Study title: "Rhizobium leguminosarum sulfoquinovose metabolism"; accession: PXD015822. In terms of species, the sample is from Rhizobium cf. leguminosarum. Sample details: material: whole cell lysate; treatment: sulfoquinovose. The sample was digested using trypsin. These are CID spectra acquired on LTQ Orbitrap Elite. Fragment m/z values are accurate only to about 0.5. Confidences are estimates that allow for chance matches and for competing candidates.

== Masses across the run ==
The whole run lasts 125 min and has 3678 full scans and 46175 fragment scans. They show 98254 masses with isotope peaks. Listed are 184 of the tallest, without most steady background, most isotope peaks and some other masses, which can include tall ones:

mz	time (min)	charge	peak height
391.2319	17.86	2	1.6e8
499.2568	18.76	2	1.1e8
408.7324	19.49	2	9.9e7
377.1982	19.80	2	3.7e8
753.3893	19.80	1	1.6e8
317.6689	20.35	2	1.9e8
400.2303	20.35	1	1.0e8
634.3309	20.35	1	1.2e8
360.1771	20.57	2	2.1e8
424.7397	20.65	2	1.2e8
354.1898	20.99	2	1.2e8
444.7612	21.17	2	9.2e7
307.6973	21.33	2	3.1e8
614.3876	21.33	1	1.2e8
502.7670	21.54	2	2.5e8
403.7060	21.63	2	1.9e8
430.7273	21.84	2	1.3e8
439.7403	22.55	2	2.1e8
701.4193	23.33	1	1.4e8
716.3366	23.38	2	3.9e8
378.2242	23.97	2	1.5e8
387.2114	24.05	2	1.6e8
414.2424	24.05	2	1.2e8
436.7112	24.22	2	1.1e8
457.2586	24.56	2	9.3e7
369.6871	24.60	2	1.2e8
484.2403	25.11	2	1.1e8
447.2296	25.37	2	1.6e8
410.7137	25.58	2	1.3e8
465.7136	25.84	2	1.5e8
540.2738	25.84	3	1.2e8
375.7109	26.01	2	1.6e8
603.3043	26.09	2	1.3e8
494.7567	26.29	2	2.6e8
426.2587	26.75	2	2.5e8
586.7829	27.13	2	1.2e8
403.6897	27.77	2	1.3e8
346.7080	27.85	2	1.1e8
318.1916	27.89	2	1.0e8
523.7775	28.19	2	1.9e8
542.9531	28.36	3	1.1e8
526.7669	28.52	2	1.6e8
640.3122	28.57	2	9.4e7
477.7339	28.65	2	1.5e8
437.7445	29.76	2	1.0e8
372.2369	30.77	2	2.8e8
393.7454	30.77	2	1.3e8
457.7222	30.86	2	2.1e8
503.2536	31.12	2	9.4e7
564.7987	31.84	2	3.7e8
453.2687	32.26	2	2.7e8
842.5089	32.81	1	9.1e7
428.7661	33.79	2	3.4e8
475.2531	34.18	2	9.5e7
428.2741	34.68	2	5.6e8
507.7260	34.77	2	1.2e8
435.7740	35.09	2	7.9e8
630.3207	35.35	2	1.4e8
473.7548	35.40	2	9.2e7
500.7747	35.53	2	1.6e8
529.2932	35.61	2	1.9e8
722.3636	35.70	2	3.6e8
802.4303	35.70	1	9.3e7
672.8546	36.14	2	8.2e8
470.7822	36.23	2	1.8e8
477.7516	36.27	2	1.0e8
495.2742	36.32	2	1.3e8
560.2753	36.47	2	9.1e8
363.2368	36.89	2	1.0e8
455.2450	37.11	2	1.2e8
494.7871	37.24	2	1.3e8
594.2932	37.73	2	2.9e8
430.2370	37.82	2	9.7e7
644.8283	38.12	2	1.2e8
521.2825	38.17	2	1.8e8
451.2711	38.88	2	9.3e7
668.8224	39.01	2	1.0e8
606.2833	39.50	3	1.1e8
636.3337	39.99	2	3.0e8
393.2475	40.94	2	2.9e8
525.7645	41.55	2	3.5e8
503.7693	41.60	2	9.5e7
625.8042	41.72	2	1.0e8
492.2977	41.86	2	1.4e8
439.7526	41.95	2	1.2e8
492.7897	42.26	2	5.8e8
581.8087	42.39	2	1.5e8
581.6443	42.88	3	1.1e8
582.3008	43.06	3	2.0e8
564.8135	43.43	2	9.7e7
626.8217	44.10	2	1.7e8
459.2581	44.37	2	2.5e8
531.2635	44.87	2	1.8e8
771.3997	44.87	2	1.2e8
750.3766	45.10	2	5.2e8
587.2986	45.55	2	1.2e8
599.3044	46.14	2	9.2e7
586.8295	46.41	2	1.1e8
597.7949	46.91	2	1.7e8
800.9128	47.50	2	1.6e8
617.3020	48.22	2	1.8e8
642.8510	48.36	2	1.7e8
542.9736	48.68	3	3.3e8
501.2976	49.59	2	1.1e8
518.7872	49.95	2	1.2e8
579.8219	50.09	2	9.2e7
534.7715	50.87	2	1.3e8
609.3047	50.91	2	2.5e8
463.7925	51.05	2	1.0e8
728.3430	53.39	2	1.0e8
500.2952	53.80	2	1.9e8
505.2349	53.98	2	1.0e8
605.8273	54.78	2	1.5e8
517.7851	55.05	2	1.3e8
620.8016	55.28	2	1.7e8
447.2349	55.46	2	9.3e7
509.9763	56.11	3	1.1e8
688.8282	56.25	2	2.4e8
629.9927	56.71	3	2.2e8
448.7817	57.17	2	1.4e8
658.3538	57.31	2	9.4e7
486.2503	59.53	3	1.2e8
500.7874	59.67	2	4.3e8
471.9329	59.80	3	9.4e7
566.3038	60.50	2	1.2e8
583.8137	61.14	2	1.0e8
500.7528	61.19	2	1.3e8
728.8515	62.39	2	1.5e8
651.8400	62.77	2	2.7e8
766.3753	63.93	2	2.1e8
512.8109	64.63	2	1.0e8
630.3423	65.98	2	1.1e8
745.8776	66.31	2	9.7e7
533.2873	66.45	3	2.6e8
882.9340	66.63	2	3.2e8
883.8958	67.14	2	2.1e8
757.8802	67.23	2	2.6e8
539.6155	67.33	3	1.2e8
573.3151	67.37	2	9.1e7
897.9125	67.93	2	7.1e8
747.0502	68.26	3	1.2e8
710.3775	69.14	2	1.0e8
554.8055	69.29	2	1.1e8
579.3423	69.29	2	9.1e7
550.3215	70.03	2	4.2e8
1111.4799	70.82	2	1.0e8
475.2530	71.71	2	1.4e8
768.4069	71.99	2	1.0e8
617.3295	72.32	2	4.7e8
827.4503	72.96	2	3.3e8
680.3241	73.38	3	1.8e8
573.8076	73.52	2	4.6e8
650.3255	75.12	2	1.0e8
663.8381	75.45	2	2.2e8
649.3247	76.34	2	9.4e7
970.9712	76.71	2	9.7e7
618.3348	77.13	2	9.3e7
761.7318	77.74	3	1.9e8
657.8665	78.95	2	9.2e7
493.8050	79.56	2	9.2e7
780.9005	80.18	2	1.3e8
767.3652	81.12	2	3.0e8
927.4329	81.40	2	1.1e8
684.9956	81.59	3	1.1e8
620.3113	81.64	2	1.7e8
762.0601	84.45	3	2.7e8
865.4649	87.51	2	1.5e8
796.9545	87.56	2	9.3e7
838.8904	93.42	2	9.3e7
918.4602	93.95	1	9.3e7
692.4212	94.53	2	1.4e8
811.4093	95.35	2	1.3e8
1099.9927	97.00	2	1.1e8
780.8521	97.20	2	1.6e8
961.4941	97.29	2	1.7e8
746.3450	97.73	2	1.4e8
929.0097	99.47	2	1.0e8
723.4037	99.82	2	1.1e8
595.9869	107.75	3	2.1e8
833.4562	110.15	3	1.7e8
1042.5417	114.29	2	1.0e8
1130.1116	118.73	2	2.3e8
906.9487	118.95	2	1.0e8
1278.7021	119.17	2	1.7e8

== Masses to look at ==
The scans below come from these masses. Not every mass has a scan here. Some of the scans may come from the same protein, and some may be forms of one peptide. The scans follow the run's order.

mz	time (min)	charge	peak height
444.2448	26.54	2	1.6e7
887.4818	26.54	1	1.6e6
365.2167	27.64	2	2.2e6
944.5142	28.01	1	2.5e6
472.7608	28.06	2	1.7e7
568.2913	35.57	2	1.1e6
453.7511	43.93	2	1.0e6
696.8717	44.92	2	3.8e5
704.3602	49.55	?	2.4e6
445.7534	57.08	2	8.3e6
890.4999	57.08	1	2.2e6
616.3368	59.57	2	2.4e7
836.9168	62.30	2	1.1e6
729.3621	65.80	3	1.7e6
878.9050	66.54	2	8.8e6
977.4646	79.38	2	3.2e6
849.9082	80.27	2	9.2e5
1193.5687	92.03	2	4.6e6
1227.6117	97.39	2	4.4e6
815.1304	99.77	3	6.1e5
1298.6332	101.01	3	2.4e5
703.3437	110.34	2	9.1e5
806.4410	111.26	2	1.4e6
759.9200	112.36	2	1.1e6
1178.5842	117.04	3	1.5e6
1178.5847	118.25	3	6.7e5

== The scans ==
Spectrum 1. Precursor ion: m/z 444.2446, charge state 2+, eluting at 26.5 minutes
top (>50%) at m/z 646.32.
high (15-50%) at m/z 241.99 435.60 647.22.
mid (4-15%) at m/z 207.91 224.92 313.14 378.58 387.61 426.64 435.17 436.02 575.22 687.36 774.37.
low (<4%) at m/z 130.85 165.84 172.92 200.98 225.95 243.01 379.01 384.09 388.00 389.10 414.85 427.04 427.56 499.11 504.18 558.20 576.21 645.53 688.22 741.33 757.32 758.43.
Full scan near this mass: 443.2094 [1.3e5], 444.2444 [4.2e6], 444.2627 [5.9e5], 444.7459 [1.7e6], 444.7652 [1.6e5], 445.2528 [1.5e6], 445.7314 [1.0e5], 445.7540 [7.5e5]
Peptide call: LQAADLEK
Probability: 0.99
Source protein: Aminotransferase (GR206_30595, A0A6N9ZP73, Rhizobium laguerreae)
Assignments:
646.32	y6
241.99	b2
435.60	precursor-H2O^2
647.22	y6 13C
436.02	precursor-NH3^2
224.92	b2-NH3
575.22	y5
387.61	y7^2
313.14	b3
774.37	y7
757.32	y7-NH3
576.21	y5 13C
389.10	y3
499.11	b5
504.18	y4
758.43	y7-NH3 13C
741.33	b7

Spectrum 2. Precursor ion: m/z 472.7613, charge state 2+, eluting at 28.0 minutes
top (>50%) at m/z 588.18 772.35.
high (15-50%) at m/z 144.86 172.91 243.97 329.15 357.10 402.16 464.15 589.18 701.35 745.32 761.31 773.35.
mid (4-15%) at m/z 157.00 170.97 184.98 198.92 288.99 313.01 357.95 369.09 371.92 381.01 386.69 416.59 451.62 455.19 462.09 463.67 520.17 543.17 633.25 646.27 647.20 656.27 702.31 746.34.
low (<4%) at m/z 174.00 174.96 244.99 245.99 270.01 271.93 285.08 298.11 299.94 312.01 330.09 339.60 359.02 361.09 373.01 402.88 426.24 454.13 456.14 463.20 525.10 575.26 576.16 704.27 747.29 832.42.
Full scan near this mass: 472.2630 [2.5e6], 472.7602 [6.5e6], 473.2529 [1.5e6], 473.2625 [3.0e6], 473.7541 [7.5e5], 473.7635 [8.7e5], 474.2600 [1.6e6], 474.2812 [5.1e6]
Peptide call: TAAIDAINR
Probability: 0.98
Source protein: Aminotransferase (GR206_30595, A0A6N9ZP73, Rhizobium laguerreae)
Assignments:
588.18	y5
772.35	y7
701.35	y6
172.91	b2
243.97	b3
357.10	b4
589.18	y5 13C
773.35	y7 13C
329.15	a4
144.86	a2
402.16	y3
463.67	precursor-H2O^2
386.69	y7^2
288.99	y2
702.31	y6 13C
543.17	b6
357.95	b4 13C
157.00	y1-H2O
656.27	b7
525.10	b6-H2O
174.96	y1
454.13	b5-H2O

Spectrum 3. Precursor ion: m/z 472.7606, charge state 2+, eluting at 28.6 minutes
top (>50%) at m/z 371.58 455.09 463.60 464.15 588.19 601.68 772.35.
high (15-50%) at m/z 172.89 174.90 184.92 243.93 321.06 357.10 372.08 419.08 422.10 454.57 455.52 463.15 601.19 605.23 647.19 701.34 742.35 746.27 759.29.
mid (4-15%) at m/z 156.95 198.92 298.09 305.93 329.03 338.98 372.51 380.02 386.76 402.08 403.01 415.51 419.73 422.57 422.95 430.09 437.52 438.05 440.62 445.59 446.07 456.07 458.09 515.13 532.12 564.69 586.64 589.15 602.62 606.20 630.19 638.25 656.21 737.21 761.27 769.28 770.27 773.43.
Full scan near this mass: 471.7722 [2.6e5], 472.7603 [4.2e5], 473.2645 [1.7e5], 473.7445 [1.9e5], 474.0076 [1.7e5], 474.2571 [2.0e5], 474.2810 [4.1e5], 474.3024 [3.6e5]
Same precursor as scan 2. Shared peaks include that scan's b4, b7, y1, y3, y5, y6, y7 and y7^2.
Peptide call: TAAIDAINR
Probability: 0.98
Source protein: Aminotransferase (GR206_30595, A0A6N9ZP73, Rhizobium laguerreae)
Assignments:
463.60	precursor-H2O^2
588.19	y5
772.35	y7
701.34	y6
243.93	b3
422.10	y8^2
172.89	b2
357.10	b4
174.90	y1
402.08	y3
386.76	y7^2
773.43	y7 13C
638.25	b7-H2O
589.15	y5 13C
156.95	y1-H2O
770.27	b8
656.21	b7

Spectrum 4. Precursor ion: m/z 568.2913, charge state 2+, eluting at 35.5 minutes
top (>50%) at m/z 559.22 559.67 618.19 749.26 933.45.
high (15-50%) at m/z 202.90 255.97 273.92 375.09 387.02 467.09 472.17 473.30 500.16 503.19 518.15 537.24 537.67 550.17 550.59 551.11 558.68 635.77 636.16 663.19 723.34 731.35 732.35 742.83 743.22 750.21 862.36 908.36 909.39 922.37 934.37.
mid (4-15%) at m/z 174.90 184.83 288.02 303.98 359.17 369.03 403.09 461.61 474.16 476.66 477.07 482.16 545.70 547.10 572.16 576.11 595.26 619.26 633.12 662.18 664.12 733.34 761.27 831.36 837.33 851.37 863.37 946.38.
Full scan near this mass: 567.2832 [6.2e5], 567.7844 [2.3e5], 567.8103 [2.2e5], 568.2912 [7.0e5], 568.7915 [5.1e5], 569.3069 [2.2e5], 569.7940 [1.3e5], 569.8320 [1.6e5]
Peptide call: TTALMDQSIR
Probability: 0.99
Source protein: UbiH/UbiF family hydroxylase (HLI17_11695, A0A7Y2W577, Rhizobium laguerreae)
Assignments:
559.22	precursor-H2O^2
749.26	y6
618.19	y5
933.45	y8
862.36	y7
255.97	b3-H2O
375.09	y3
387.02	b4
934.37	y8 13C
503.19	y4
743.22	b7-H2O
202.90	b2
500.16	b5-H2O
273.92	b3
518.15	b5
750.21	y6 13C
174.90	y1 or a2
369.03	b4-H2O
863.37	y7 13C
761.27	b7
288.02	y2
359.17	a4
633.12	b6
619.26	y5 13C

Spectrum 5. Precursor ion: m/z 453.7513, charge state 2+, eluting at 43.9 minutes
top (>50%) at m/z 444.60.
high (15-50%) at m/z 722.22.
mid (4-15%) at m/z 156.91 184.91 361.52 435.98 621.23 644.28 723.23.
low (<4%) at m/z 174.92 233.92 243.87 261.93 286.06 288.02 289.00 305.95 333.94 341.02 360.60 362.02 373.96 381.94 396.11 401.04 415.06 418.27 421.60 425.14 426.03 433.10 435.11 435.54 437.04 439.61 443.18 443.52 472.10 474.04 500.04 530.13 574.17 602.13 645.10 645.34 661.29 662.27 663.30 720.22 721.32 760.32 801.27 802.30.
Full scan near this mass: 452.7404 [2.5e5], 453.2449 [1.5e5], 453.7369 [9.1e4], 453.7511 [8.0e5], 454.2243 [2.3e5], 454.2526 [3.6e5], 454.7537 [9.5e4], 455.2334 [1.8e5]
Peptide call: ALTDVLM[Oxidation]K
Probability: 0.99
Source protein: Aminotransferase (GR206_30595, A0A6N9ZP73, Rhizobium laguerreae)
Assignments:
444.60	precursor-H2O^2
722.22	y6
723.23	y6 13C
156.91	a2
184.91	b2
621.23	y5
361.52	y6^2
286.06	b3
401.04	b4

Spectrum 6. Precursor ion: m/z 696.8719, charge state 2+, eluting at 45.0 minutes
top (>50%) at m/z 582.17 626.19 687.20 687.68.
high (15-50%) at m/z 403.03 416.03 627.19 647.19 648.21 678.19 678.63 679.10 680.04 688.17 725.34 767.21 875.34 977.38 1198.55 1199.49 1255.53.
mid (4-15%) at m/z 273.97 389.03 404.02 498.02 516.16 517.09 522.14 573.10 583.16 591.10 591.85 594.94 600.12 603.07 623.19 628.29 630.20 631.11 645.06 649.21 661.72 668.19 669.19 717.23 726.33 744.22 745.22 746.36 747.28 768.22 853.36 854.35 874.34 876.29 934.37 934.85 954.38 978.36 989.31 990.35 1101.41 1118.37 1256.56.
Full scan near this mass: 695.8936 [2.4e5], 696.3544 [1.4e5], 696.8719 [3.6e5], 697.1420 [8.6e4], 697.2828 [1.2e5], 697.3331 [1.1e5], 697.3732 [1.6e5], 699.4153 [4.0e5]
Peptide call: HGPFTQVPLPGSR
Probability: 0.99
Source protein: UbiH/UbiF family hydroxylase (HLI17_11695, A0A7Y2W577, Rhizobium laguerreae)
Assignments:
687.68	precursor-H2O^2
626.19	y6
1198.55	y11
416.03	y4
767.21	b7
1199.49	y11 13C
627.19	y6 13C
977.38	b9
725.34	y7
1255.53	y12
954.38	y9
853.36	y8
768.22	b7 13C
273.97	b3-H2O
726.33	y7 13C
978.36	b9 13C
1101.41	y10
668.19	b6
1256.56	y12 13C
522.14	b5-H2O
854.35	y8 13C

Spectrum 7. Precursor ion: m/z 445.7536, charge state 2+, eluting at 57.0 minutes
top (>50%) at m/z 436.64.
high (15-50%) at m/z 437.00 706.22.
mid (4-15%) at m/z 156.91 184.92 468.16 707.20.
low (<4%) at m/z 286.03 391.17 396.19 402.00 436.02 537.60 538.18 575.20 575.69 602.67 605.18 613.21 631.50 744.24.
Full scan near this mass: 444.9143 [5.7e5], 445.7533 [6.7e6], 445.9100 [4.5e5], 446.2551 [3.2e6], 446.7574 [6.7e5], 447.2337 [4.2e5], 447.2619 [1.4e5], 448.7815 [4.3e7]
Compared with scan 5, the neutral mass is about 16.00 Da lighter. The peaks in common include scan 5's b2 and b3. Shifted by that mass: that scan's y5 to 605.18, y6 to 706.22.
Peptide call: ALTDVLMK
Probability: 0.99
Source protein: Aminotransferase (GR206_30595, A0A6N9ZP73, Rhizobium laguerreae)
Assignments:
436.64	precursor-H2O^2
706.22	y6
707.20	y6 13C
156.91	a2
184.92	b2
605.18	y5
613.21	b6
286.03	b3
744.24	b7

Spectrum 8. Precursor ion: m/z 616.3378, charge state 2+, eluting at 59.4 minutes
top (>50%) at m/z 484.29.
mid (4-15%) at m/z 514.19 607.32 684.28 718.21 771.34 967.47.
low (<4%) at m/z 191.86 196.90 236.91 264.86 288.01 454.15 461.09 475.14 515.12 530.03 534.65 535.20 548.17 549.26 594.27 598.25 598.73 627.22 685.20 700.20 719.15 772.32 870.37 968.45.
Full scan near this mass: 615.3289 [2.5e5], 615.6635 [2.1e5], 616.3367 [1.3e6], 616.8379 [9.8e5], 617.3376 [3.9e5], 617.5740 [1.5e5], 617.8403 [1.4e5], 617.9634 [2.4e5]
Peptide call: YTPVSGIPELR
Probability: 0.99
Source protein: Aminotransferase (GR206_30595, A0A6N9ZP73, Rhizobium laguerreae)
Assignments:
484.29	y9^2
514.19	y4
607.32	precursor-H2O^2
967.47	y9
771.34	y7
718.21	b7
684.28	y6
968.45	y9 13C
772.32	y7 13C
700.20	b7-H2O
264.86	b2
515.12	y4 13C
548.17	b5
719.15	b7 13C
461.09	b4
685.20	y6 13C
549.26	b5 13C

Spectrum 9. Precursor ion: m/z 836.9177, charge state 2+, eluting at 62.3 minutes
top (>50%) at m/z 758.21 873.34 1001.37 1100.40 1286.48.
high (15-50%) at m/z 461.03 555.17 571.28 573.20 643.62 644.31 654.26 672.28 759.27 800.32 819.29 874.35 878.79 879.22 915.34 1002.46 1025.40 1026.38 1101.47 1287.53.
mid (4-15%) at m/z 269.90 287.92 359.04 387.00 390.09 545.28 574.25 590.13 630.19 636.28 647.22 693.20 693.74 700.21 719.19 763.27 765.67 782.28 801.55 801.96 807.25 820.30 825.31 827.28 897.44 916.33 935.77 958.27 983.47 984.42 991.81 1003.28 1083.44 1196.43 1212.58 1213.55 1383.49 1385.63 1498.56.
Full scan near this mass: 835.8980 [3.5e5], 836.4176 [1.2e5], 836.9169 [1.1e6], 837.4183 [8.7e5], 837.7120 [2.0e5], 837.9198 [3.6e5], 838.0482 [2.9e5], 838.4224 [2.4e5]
Peptide call: SSLVWVQDPAEATNR
Probability: 0.99
Source protein: UbiH/UbiF family hydroxylase (HLI17_11695, A0A7Y2W577, Rhizobium laguerreae)
Assignments:
1001.37	y9
1100.40	y10
873.34	y8
1286.48	y11
758.21	y7
1101.47	y10 13C
1002.46	y9 13C
573.20	b5
1287.53	y11 13C
643.62	y11^2
672.28	b6
654.26	b6-H2O
800.32	b7
644.31	a6
874.35	y8 13C
915.34	b8
759.27	y7 13C
555.17	b5-H2O
461.03	y4
693.20	y12^2
1212.58	b11
1083.44	b10
387.00	b4
984.42	a9 or y9-NH3
390.09	y3
590.13	y5
574.25	b5 13C
782.28	b7-H2O
359.04	a4
897.44	b8-H2O
916.33	b8 13C
1385.63	y12
287.92	b3
545.28	a5
983.47	y9-H2O
1213.55	b11 13C

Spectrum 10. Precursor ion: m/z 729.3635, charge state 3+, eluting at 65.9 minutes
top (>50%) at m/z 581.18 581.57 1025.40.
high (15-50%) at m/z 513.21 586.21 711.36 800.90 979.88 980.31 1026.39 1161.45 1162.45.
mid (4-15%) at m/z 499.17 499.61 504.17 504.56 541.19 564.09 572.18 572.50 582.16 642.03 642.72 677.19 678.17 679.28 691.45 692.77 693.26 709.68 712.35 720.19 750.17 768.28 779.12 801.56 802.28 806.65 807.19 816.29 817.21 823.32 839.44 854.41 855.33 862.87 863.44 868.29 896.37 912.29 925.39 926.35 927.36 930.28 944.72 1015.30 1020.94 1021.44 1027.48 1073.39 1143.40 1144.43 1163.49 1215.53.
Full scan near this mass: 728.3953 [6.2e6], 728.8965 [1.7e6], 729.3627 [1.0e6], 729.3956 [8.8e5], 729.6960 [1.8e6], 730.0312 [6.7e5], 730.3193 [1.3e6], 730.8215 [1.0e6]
Peptide call: GRDVIGLGAGEPDFDTPDNIK
Probability: 0.99
Source protein: Aminotransferase (GR206_30595, A0A6N9ZP73, Rhizobium laguerreae)
Assignments:
581.18	y10^2
1025.40	b11
1161.45	y10
513.21	b11^2 or a5
1162.45	y10 13C
1026.39	b11 13C
711.36	b7
800.90	b16^2
586.21	y5
712.35	b7 13C
504.17	b11-H2O^2
1020.94	b20^2
839.44	b9
692.77	b14^2
541.19	b5
802.28	y7
823.32	y16^2
768.28	b8
896.37	b10
709.68	y13^2

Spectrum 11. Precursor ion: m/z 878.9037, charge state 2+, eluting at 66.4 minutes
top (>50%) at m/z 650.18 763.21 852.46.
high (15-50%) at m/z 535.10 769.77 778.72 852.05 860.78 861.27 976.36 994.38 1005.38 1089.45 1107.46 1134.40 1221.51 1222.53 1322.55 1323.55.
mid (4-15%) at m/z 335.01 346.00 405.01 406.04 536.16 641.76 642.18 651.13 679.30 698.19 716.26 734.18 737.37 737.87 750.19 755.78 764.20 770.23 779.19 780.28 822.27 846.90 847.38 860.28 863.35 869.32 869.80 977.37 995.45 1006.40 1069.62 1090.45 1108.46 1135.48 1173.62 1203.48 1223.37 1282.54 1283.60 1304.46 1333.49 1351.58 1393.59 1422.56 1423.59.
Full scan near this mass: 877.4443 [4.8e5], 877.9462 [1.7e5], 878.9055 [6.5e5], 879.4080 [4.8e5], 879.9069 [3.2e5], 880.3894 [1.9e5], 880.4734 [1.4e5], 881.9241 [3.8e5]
Peptide call: ISYATSEELLDEAC[Carbamidomethyl]R
Probability: 0.99
Source protein: Aminotransferase (GR206_30595, A0A6N9ZP73, Rhizobium laguerreae)
Assignments:
650.18	y5
763.21	y6
1221.51	y10
1322.55	y11
535.10	y4
1005.38	y8
1134.40	y9
976.36	b9-H2O
1222.53	b11
1089.45	b10-H2O
1107.46	b10
778.72	y13^2
1323.55	y11 13C
994.38	b9
769.77	y13-H2O^2
406.04	y3
764.20	y6 13C
863.35	b8-H2O
1108.46	b10 13C
1135.48	y9 13C
651.13	y5 13C
1006.40	y8 13C
1351.58	b12
1393.59	y12
1422.56	b13
335.01	y2
869.80	precursor-H2O^2
1333.49	b12-H2O
822.27	y14^2
995.45	b9 13C
536.16	b5
734.18	b7-H2O
1304.46	y11-H2O
346.00	b3-H2O
1223.37	b11 13C
1203.48	y10-H2O

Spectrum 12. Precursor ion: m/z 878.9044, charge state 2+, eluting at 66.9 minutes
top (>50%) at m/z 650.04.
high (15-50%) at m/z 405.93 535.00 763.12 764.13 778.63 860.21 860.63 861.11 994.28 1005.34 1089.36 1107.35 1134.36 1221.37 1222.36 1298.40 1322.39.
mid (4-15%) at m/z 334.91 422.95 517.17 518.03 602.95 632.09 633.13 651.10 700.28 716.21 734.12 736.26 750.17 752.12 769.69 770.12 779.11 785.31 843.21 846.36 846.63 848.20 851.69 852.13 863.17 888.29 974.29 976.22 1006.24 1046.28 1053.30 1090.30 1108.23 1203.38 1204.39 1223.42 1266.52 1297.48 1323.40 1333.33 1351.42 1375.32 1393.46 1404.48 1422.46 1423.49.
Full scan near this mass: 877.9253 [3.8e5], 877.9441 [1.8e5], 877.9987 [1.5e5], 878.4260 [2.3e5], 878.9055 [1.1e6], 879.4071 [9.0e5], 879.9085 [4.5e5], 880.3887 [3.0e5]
The same precursor as scan 11 and at about the same time. Shared peaks include scan 11's y5, y6, y8, y9, y10, y11, y12 and y13^2.
Peptide call: ISYATSEELLDEAC[Carbamidomethyl]R
Probability: 0.99
Source protein: Aminotransferase (GR206_30595, A0A6N9ZP73, Rhizobium laguerreae)
Assignments:
650.04	y5
763.12	y6
1221.37	y10
1005.34	y8
1322.39	y11
535.00	y4
1107.35	b10
764.13	y6 13C
1134.36	y9
405.93	y3
1089.36	b10-H2O
778.63	y13^2
994.28	b9
976.22	b9-H2O
769.69	y13-H2O^2
1323.40	y11 13C
651.10	y5 13C
1351.42	b12
1393.46	y12
1108.23	b10 13C
863.17	b8-H2O
1422.46	b13
334.91	y2
1204.39	b11-H2O
734.12	b7-H2O
1006.24	y8 13C
1404.48	b13-H2O
1090.30	b10-H2O 13C
632.09	y5-H2O
1375.32	y12-H2O
752.12	b7
1333.33	b12-H2O
517.17	y4-H2O
1203.38	y10-H2O

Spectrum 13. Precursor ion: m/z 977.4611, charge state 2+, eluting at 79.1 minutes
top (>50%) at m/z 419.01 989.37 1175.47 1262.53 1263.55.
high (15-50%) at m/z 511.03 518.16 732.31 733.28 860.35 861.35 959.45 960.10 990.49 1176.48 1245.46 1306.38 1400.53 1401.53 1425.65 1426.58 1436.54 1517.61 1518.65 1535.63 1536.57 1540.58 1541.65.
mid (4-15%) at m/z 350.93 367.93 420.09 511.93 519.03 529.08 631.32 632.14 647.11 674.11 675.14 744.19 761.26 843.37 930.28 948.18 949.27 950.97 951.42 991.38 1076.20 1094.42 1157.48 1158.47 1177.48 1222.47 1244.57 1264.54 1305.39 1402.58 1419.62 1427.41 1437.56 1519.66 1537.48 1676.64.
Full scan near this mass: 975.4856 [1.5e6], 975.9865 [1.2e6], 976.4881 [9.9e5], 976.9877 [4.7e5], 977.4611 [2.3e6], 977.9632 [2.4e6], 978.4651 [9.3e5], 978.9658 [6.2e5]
Peptide call: ENGLDYSWEQTIVGTGGK
Probability: 0.99
Source protein: Aminotransferase (GR206_30595, A0A6N9ZP73, Rhizobium laguerreae)
Assignments:
1262.53	y12
989.37	y10
1263.55	y12 13C
1175.47	y11
419.01	y5
518.16	y6
860.35	y9
1176.48	y11 13C
1540.58	y14
1541.65	y14 13C
1425.65	y13
1535.63	b13
732.31	y8
1536.57	b13 13C
861.35	y9 13C
1436.54	b12
1245.46	y12-NH3
1518.65	b13-NH3
990.49	y10 13C
1517.61	b13-H2O
511.03	b5-H2O
1306.38	b11-NH3
1437.56	b12 13C
631.32	y7
529.08	b5
1519.66	b13-NH3 13C
1158.47	y11-NH3
1222.47	b10
420.09	y5 13C
1305.39	b11-H2O
948.18	b8-NH3
519.03	y6 13C
675.14	b6-NH3
674.11	b6-H2O
1094.42	b9
1157.48	y11-H2O
761.26	b7-H2O
843.37	y9-NH3
1676.64	b15-NH3
949.27	b8-NH3 13C

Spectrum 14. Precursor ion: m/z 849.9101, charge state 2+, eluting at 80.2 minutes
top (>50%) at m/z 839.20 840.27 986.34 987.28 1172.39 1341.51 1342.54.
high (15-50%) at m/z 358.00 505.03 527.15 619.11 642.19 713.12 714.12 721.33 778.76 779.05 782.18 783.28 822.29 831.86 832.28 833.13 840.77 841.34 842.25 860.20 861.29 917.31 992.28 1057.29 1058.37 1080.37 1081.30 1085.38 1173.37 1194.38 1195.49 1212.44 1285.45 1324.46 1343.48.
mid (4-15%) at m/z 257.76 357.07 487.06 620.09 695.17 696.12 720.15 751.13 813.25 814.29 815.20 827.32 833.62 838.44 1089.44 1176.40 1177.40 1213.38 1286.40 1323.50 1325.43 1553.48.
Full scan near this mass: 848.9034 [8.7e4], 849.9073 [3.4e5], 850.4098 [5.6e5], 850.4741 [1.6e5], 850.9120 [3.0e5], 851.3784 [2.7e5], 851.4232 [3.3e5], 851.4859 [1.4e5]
Peptide call: AADVGLDAFGYNFPNK
Probability: 0.99
Source protein: UbiH/UbiF family hydroxylase (HLI17_11695, A0A7Y2W577, Rhizobium laguerreae)
Assignments:
839.20	y7
1342.54	y12
1341.51	b13
986.34	y8
1172.39	y10
987.28	y8 13C
840.27	y7 13C
1173.37	y10 13C
358.00	y3
1057.29	y9
505.03	y4
713.12	b8
840.77	precursor-H2O^2
619.11	y5
1343.48	y12 13C
721.33	y13^2
1194.38	b12
1058.37	y9 13C
1080.37	b11
917.31	b10
782.18	y6
860.20	b9
778.76	y14^2
527.15	b6
783.28	y6 13C
714.12	b8 13C
642.19	b7
1285.45	y11
861.29	b9 13C
1081.30	b11 13C
822.29	y7-NH3
1195.49	b12 13C
1324.46	b13-NH3 or y12-H2O
814.29	y15^2
1286.40	y11 13C
1176.40	b12-H2O
487.06	y4-H2O
695.17	b8-H2O
1323.50	b13-H2O
357.07	b4
1177.40	b12-H2O 13C
620.09	y5 13C

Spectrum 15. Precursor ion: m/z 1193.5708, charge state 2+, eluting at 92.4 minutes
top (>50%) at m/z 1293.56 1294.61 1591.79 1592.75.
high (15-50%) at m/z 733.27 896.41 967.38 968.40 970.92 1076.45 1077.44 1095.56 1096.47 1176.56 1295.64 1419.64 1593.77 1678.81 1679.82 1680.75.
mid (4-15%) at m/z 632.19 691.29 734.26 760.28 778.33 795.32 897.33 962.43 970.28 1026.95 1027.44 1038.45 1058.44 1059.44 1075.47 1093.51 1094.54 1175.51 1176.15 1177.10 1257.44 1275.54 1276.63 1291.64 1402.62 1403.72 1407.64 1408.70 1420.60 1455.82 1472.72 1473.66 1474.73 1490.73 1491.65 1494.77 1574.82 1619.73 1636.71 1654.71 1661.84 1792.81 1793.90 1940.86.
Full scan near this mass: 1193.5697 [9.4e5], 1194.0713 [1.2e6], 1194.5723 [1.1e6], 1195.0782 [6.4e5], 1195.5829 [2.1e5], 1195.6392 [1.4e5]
Peptide call: WFIFNSPSNPTGAAYTQDELK
Probability: 0.99
Source protein: Aminotransferase (GR206_30595, A0A6N9ZP73, Rhizobium laguerreae)
Assignments:
1591.79	y15
1293.56	y12
1592.75	y15 13C
1294.61	y12 13C
967.38	y8
733.27	y6
896.41	y7
1679.82	y16 13C
1095.56	y10
1678.81	y16
968.40	y8 13C
1076.45	b9-NH3
1096.47	y10 13C
1419.64	b13
970.92	y18^2
1407.64	y13
1093.51	b9
778.33	b6-NH3
1792.81	y17
897.33	y7 13C
1490.73	b14
1793.90	y17 13C
962.43	b8-NH3
1408.70	y13 13C
1291.64	b11
1026.95	y19^2
734.26	y6 13C
1038.45	y9
1075.47	b9-H2O
632.19	y5
1402.62	b13-NH3
1094.54	b9 13C
1420.60	b13 13C
1473.66	b14-NH3
1472.72	b14-H2O
1661.84	y16-NH3
1474.73	b14-NH3 13C
1403.72	b13-NH3 13C
1494.77	y14
795.32	b6
691.29	b5-NH3
1636.71	b15-NH3
1491.65	b14 13C

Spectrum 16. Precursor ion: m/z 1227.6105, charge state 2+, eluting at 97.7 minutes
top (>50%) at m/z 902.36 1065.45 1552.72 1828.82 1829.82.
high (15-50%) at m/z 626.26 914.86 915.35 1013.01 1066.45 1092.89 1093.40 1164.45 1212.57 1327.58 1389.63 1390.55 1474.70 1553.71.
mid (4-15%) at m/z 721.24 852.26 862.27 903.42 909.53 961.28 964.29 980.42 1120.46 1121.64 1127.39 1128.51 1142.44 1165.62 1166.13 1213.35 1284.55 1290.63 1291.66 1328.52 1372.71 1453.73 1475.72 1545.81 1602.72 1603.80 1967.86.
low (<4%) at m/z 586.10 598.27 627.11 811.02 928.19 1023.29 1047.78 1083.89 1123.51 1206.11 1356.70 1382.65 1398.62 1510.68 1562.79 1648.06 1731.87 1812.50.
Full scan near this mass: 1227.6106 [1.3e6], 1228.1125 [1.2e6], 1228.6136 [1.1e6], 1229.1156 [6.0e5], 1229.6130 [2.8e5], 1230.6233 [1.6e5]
Peptide call: GIVC[Carbamidomethyl]PVPEGAFYVYPSC[Carbamidomethyl]AGLIGK
Probability: 0.99
Source protein: Aminotransferase (GR206_30595, A0A6N9ZP73, Rhizobium laguerreae)
Assignments:
1828.82	y17
1829.82	y17 13C
1065.45	y10
902.36	y9
1552.72	b14
1092.89	y20^2
1389.63	b13
914.86	y17^2
1327.58	y12
1013.01	y19^2
1474.70	y13
1164.45	y11
1066.45	y10 13C
626.26	b6
1390.55	b13 13C
1553.71	b14 13C
1127.39	b11
1475.72	y13 13C
1328.52	y12 13C
1165.62	y11 13C
903.42	y9 13C
1602.72	y15
1603.80	y15 13C
980.42	b10
1545.81	y14
852.26	b8
1290.63	b12
1291.66	b12 13C
1128.51	b11 13C
1967.86	b18
1142.44	y21^2
598.27	a6
627.11	b6 13C
1731.87	y16

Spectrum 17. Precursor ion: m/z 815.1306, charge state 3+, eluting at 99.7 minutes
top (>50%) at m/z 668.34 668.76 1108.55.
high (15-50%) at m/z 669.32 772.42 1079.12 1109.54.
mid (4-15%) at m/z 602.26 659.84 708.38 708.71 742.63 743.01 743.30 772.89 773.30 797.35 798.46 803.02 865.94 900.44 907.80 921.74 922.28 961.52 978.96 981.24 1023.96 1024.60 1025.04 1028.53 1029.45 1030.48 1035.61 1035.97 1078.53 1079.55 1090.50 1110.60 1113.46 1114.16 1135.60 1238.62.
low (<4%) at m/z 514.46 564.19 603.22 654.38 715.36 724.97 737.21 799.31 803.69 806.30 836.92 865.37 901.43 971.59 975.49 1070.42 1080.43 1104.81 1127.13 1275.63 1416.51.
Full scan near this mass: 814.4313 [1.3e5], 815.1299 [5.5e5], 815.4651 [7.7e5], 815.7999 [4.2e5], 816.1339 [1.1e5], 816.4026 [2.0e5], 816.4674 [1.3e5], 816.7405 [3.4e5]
Peptide call: VALIGEAAHVFPPIGAQGLNLSLR
Probability: 0.99
Source protein: UbiH/UbiF family hydroxylase (HLI17_11695, A0A7Y2W577, Rhizobium laguerreae)
Assignments:
668.34	y13^2
1108.55	b11
1109.54	b11 13C
772.42	y7
1028.53	y10
772.89	b16^2
659.84	y13-NH3^2 or y13-H2O^2
961.52	b10
602.26	y5
1029.45	y10 13C
1238.62	y12
1078.53	b22^2
1023.96	y20^2
1090.50	b11-H2O
900.44	y8
715.36	y6
971.59	y9
654.38	b7
901.43	y8 13C

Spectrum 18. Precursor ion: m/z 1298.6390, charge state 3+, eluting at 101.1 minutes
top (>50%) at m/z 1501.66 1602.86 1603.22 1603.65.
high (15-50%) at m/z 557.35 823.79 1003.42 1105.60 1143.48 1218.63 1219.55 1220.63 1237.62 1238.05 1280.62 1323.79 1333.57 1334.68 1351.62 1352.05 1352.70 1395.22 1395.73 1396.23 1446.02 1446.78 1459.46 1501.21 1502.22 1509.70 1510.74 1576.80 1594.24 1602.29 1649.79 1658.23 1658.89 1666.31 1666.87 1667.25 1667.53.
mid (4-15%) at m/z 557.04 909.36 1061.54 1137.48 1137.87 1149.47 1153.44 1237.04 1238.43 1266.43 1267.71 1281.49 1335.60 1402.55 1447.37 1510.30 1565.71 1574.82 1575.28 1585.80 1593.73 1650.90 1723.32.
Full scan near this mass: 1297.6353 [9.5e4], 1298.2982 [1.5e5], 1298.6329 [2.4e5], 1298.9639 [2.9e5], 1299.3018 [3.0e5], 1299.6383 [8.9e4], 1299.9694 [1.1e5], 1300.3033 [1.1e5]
Peptide call: AMDMIQGQQTSGATSIAQWAAVEALN[Deamidated]GTQDFIPANKK with an M+1 precursor
Probability: 0.75
Alternative assignments: AMDMIQGQQTSGATSIAQWAAVEALNGTQ[Deamidated]DFIPANKK with an M+1 precursor, 0.05; something else, 0.20
Source protein: Aminotransferase (GR206_30595, A0A6N9ZP73, Rhizobium laguerreae)
Assignments, taking the likeliest candidate:
1603.22	b31-H2O^2
1446.02	y28^2
1218.63	y11
1352.05	y26^2
1219.55	y11 13C
1509.70	y29^2
1333.57	y12
1237.62	y23^2
1003.42	b9 or b19^2
1602.29	y31^2
1280.62	b25^2
1666.31	y32^2
1395.22	y27^2
557.35	y5
1137.48	y21^2
1402.55	b14-H2O
1723.32	y33^2

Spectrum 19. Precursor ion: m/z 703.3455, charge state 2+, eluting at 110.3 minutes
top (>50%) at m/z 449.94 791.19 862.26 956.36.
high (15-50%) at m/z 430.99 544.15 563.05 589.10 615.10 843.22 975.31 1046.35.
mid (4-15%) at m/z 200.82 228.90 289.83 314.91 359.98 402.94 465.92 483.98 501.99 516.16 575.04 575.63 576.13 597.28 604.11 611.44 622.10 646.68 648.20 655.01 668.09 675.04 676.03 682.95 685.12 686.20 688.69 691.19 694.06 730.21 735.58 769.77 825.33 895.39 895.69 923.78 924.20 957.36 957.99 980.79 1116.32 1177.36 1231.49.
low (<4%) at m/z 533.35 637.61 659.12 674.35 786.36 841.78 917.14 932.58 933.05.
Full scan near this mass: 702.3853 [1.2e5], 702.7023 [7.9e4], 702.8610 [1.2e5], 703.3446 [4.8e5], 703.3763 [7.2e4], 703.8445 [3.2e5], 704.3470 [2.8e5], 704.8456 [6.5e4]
Peptide call: DIMALADILC[Carbamidomethyl]DR
Probability: 0.99
Source protein: UbiH/UbiF family hydroxylase (HLI17_11695, A0A7Y2W577, Rhizobium laguerreae)
Assignments:
862.26	y7
956.36	b9
791.19	y6
449.94	y3
563.05	y4
843.22	b8
544.15	b5
615.10	b6
975.31	y8
589.10	y10^2
430.99	b4
1046.35	y9
1116.32	b10
676.03	y5
359.98	b3
516.16	a5
694.06	precursor-H2O^2
730.21	b7
1177.36	y10
1231.49	b11
825.33	b8-H2O
228.90	b2
402.94	a4
597.28	b6-H2O
659.12	y5-NH3

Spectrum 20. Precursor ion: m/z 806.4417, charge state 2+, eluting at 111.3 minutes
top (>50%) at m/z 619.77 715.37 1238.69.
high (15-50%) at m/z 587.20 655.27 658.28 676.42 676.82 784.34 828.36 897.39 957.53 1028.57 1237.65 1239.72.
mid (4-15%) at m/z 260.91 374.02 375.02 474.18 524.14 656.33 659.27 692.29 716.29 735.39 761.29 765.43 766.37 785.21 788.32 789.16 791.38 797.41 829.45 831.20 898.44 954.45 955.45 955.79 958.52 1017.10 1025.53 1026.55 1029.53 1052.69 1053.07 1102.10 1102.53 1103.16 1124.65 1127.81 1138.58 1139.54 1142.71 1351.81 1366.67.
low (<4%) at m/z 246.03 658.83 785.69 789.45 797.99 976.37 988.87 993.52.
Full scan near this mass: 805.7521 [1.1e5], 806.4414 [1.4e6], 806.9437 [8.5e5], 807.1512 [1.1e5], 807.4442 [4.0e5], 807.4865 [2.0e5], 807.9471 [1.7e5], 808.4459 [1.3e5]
Peptide call: MELPLAELGALVEAR
Probability: 0.99
Source protein: UbiH/UbiF family hydroxylase (HLI17_11695, A0A7Y2W577, Rhizobium laguerreae)
Assignments:
1238.69	y12
619.77	y12^2
715.37	y7
957.53	y9
1239.72	y12 13C
897.39	b8
676.42	y13^2
1028.57	y10
828.36	y8
655.27	b6
658.28	y6
1237.65	b12
587.20	y5
784.34	b7
474.18	y4
716.29	y7 13C
954.45	b9
1138.58	b11
374.02	b3
1351.81	y13
958.52	y9 13C
898.44	b8 13C
829.45	y8 13C
1029.53	y10 13C
1025.53	b10
260.91	b2
1139.54	b11 13C
1366.67	b13
955.45	b9 13C
766.37	b7-H2O
1026.55	b10 13C
656.33	b6 13C
785.21	b7 13C
1124.65	y11-NH3
797.41	precursor-H2O^2
246.03	y2

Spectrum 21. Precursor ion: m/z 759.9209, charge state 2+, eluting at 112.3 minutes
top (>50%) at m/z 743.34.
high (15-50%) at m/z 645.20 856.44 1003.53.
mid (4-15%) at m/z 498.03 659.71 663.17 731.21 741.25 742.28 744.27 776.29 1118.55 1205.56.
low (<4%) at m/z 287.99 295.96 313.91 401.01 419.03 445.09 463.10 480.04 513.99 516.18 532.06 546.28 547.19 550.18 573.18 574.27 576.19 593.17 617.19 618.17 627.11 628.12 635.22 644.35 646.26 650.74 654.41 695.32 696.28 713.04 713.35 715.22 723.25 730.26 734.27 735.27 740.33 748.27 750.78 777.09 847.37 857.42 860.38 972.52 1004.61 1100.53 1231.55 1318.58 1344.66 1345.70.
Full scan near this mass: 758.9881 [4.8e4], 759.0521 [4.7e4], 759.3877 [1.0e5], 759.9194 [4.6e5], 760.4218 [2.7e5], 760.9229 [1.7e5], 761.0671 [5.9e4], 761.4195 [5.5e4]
Peptide call: SLLSDFLPVQMLR
Probability: 0.99
Source protein: UbiH/UbiF family hydroxylase (HLI17_11695, A0A7Y2W577, Rhizobium laguerreae)
Assignments:
743.34	y6
856.44	y7
645.20	b6-H2O
1003.53	y8
1205.56	y10
776.29	b7
663.17	b6
659.71	y11^2
744.27	y6 13C
1118.55	y9
498.03	b5-H2O
516.18	b5
547.19	y4
419.03	y3
750.78	precursor-H2O^2
1231.55	b11
748.27	a7
1344.66	b12
972.52	b9
287.99	y2
1318.58	y11
857.42	y7 13C
1345.70	b12 13C
1004.61	y8 13C

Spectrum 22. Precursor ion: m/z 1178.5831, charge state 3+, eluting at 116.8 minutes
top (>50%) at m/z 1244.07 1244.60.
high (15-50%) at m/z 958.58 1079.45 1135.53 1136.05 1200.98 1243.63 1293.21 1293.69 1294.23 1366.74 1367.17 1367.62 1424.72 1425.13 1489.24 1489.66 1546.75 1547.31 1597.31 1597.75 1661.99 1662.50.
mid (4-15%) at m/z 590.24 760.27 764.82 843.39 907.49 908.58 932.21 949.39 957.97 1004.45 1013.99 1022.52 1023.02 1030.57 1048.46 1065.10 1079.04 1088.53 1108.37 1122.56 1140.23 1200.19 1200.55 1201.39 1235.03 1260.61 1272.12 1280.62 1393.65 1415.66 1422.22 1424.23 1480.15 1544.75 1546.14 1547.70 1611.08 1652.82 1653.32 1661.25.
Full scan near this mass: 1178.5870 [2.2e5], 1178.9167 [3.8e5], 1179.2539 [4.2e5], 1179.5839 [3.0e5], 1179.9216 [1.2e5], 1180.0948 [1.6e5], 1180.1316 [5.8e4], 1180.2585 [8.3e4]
Peptide call: VIETDEDFVSELLETEGVAVVHGSAFGLGPNFR
Probability: 0.99
Source protein: Aminotransferase (GR206_30595, A0A6N9ZP73, Rhizobium laguerreae)
Assignments:
1244.07	y24^2
1597.75	b31-H2O^2
1367.17	y26^2
1136.05	y22^2
1135.53	b10
1293.21	y25^2
1546.75	y29^2
1079.04	y21^2
1088.53	b20^2
1200.55	y23^2
1022.52	y20^2
1661.25	y31^2
764.82	y15^2
1048.46	b9
843.39	y17^2
1424.23	y27^2
957.97	y19^2
590.24	y5
1065.10	y30^3
760.27	y7
1122.56	y11
949.39	b8

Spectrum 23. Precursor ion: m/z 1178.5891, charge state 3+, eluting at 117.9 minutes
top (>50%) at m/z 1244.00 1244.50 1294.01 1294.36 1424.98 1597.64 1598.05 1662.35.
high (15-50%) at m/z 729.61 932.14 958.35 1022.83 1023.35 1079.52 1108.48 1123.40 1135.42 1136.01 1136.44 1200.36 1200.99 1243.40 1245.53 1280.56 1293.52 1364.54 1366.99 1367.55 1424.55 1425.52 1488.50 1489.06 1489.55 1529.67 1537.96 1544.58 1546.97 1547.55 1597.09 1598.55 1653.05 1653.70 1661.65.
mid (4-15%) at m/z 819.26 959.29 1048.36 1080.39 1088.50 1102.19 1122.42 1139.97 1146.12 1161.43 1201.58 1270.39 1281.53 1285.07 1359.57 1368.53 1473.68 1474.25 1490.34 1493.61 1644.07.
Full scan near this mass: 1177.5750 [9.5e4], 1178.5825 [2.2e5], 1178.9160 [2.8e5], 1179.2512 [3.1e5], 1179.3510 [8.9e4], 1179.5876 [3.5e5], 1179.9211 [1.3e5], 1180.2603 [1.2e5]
Same precursor as scan 22. Recurring here: that scan's y20^2, y22^2, y23^2, y24^2, y25^2, y26^2, y27^2 and y31^2.
Peptide call: VIETDEDFVSELLETEGVAVVHGSAFGLGPNFR
Probability: 0.90
Source protein: Aminotransferase (GR206_30595, A0A6N9ZP73, Rhizobium laguerreae)
Assignments:
1244.00	y24^2
1293.52	y25^2
1661.65	y31^2
1136.01	y22^2
1597.09	y30^2
1424.55	y27^2
1079.52	y21^2 or b20-H2O^2
1366.99	y26^2
958.35	y19^2
1200.36	y23^2
1022.83	y20^2
1489.06	y28^2
729.61	y14^2
1135.42	b10
1122.42	y11
1088.50	b20^2
1048.36	b9
1359.57	b12-H2O

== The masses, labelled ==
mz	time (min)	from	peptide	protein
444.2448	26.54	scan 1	LQAADLEK	Aminotransferase (A0A6N9ZP73)
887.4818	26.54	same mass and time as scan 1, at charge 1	LQAADLEK	Aminotransferase (A0A6N9ZP73)
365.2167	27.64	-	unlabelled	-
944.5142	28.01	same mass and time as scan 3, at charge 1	TAAIDAINR	Aminotransferase (A0A6N9ZP73)
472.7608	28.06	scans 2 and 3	TAAIDAINR	Aminotransferase (A0A6N9ZP73)
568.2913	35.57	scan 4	TTALMDQSIR	UbiH/UbiF family hydroxylase (A0A7Y2W577)
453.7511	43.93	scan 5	ALTDVLM[Oxidation]K	Aminotransferase (A0A6N9ZP73)
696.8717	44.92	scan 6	HGPFTQVPLPGSR	UbiH/UbiF family hydroxylase (A0A7Y2W577)
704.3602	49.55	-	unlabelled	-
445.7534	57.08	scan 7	ALTDVLMK	Aminotransferase (A0A6N9ZP73)
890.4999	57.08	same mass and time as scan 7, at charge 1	ALTDVLMK	Aminotransferase (A0A6N9ZP73)
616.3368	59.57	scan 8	YTPVSGIPELR	Aminotransferase (A0A6N9ZP73)
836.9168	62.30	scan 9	SSLVWVQDPAEATNR	UbiH/UbiF family hydroxylase (A0A7Y2W577)
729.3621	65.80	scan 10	GRDVIGLGAGEPDFDTPDNIK	Aminotransferase (A0A6N9ZP73)
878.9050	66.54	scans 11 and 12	ISYATSEELLDEAC[Carbamidomethyl]R	Aminotransferase (A0A6N9ZP73)
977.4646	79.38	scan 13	ENGLDYSWEQTIVGTGGK	Aminotransferase (A0A6N9ZP73)
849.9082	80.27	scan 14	AADVGLDAFGYNFPNK	UbiH/UbiF family hydroxylase (A0A7Y2W577)
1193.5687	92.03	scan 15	WFIFNSPSNPTGAAYTQDELK	Aminotransferase (A0A6N9ZP73)
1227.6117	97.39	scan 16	GIVC[Carbamidomethyl]PVPEGAFYVYPSC[Carbamidomethyl]AGLIGK	Aminotransferase (A0A6N9ZP73)
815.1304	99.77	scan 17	VALIGEAAHVFPPIGAQGLNLSLR	UbiH/UbiF family hydroxylase (A0A7Y2W577)
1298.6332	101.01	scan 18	AMDMIQGQQTSGATSIAQWAAVEALN[Deamidated]GTQDFIPANKK with an M+1 precursor (uncertain)	Aminotransferase (A0A6N9ZP73)
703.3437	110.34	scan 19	DIMALADILC[Carbamidomethyl]DR	UbiH/UbiF family hydroxylase (A0A7Y2W577)
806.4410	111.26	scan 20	MELPLAELGALVEAR	UbiH/UbiF family hydroxylase (A0A7Y2W577)
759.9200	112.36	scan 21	SLLSDFLPVQMLR	UbiH/UbiF family hydroxylase (A0A7Y2W577)
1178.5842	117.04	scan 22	VIETDEDFVSELLETEGVAVVHGSAFGLGPNFR	Aminotransferase (A0A6N9ZP73)
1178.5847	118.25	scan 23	VIETDEDFVSELLETEGVAVVHGSAFGLGPNFR	Aminotransferase (A0A6N9ZP73)

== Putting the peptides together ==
- Scans 1, 2, 3, 5, 7, 8, 10, 11, 12, 13, 15, 16, 18, 22 and 23: 11 peptides of Aminotransferase (GR206_30595, A0A6N9ZP73, Rhizobium laguerreae). These scans cover residues 30-59, 64-74, 84-101, 152-159, 167-195, 260-296, 314-336 and 343-390 of its 400 residues.
- Scans 4, 6, 9, 14, 17, 19, 20 and 21: 8 peptides of UbiH/UbiF family hydroxylase (HLI17_11695, A0A7Y2W577, Rhizobium laguerreae). These scans cover residues 43-52, 92-107, 204-246, 278-313 and 347-359 of its 403 residues.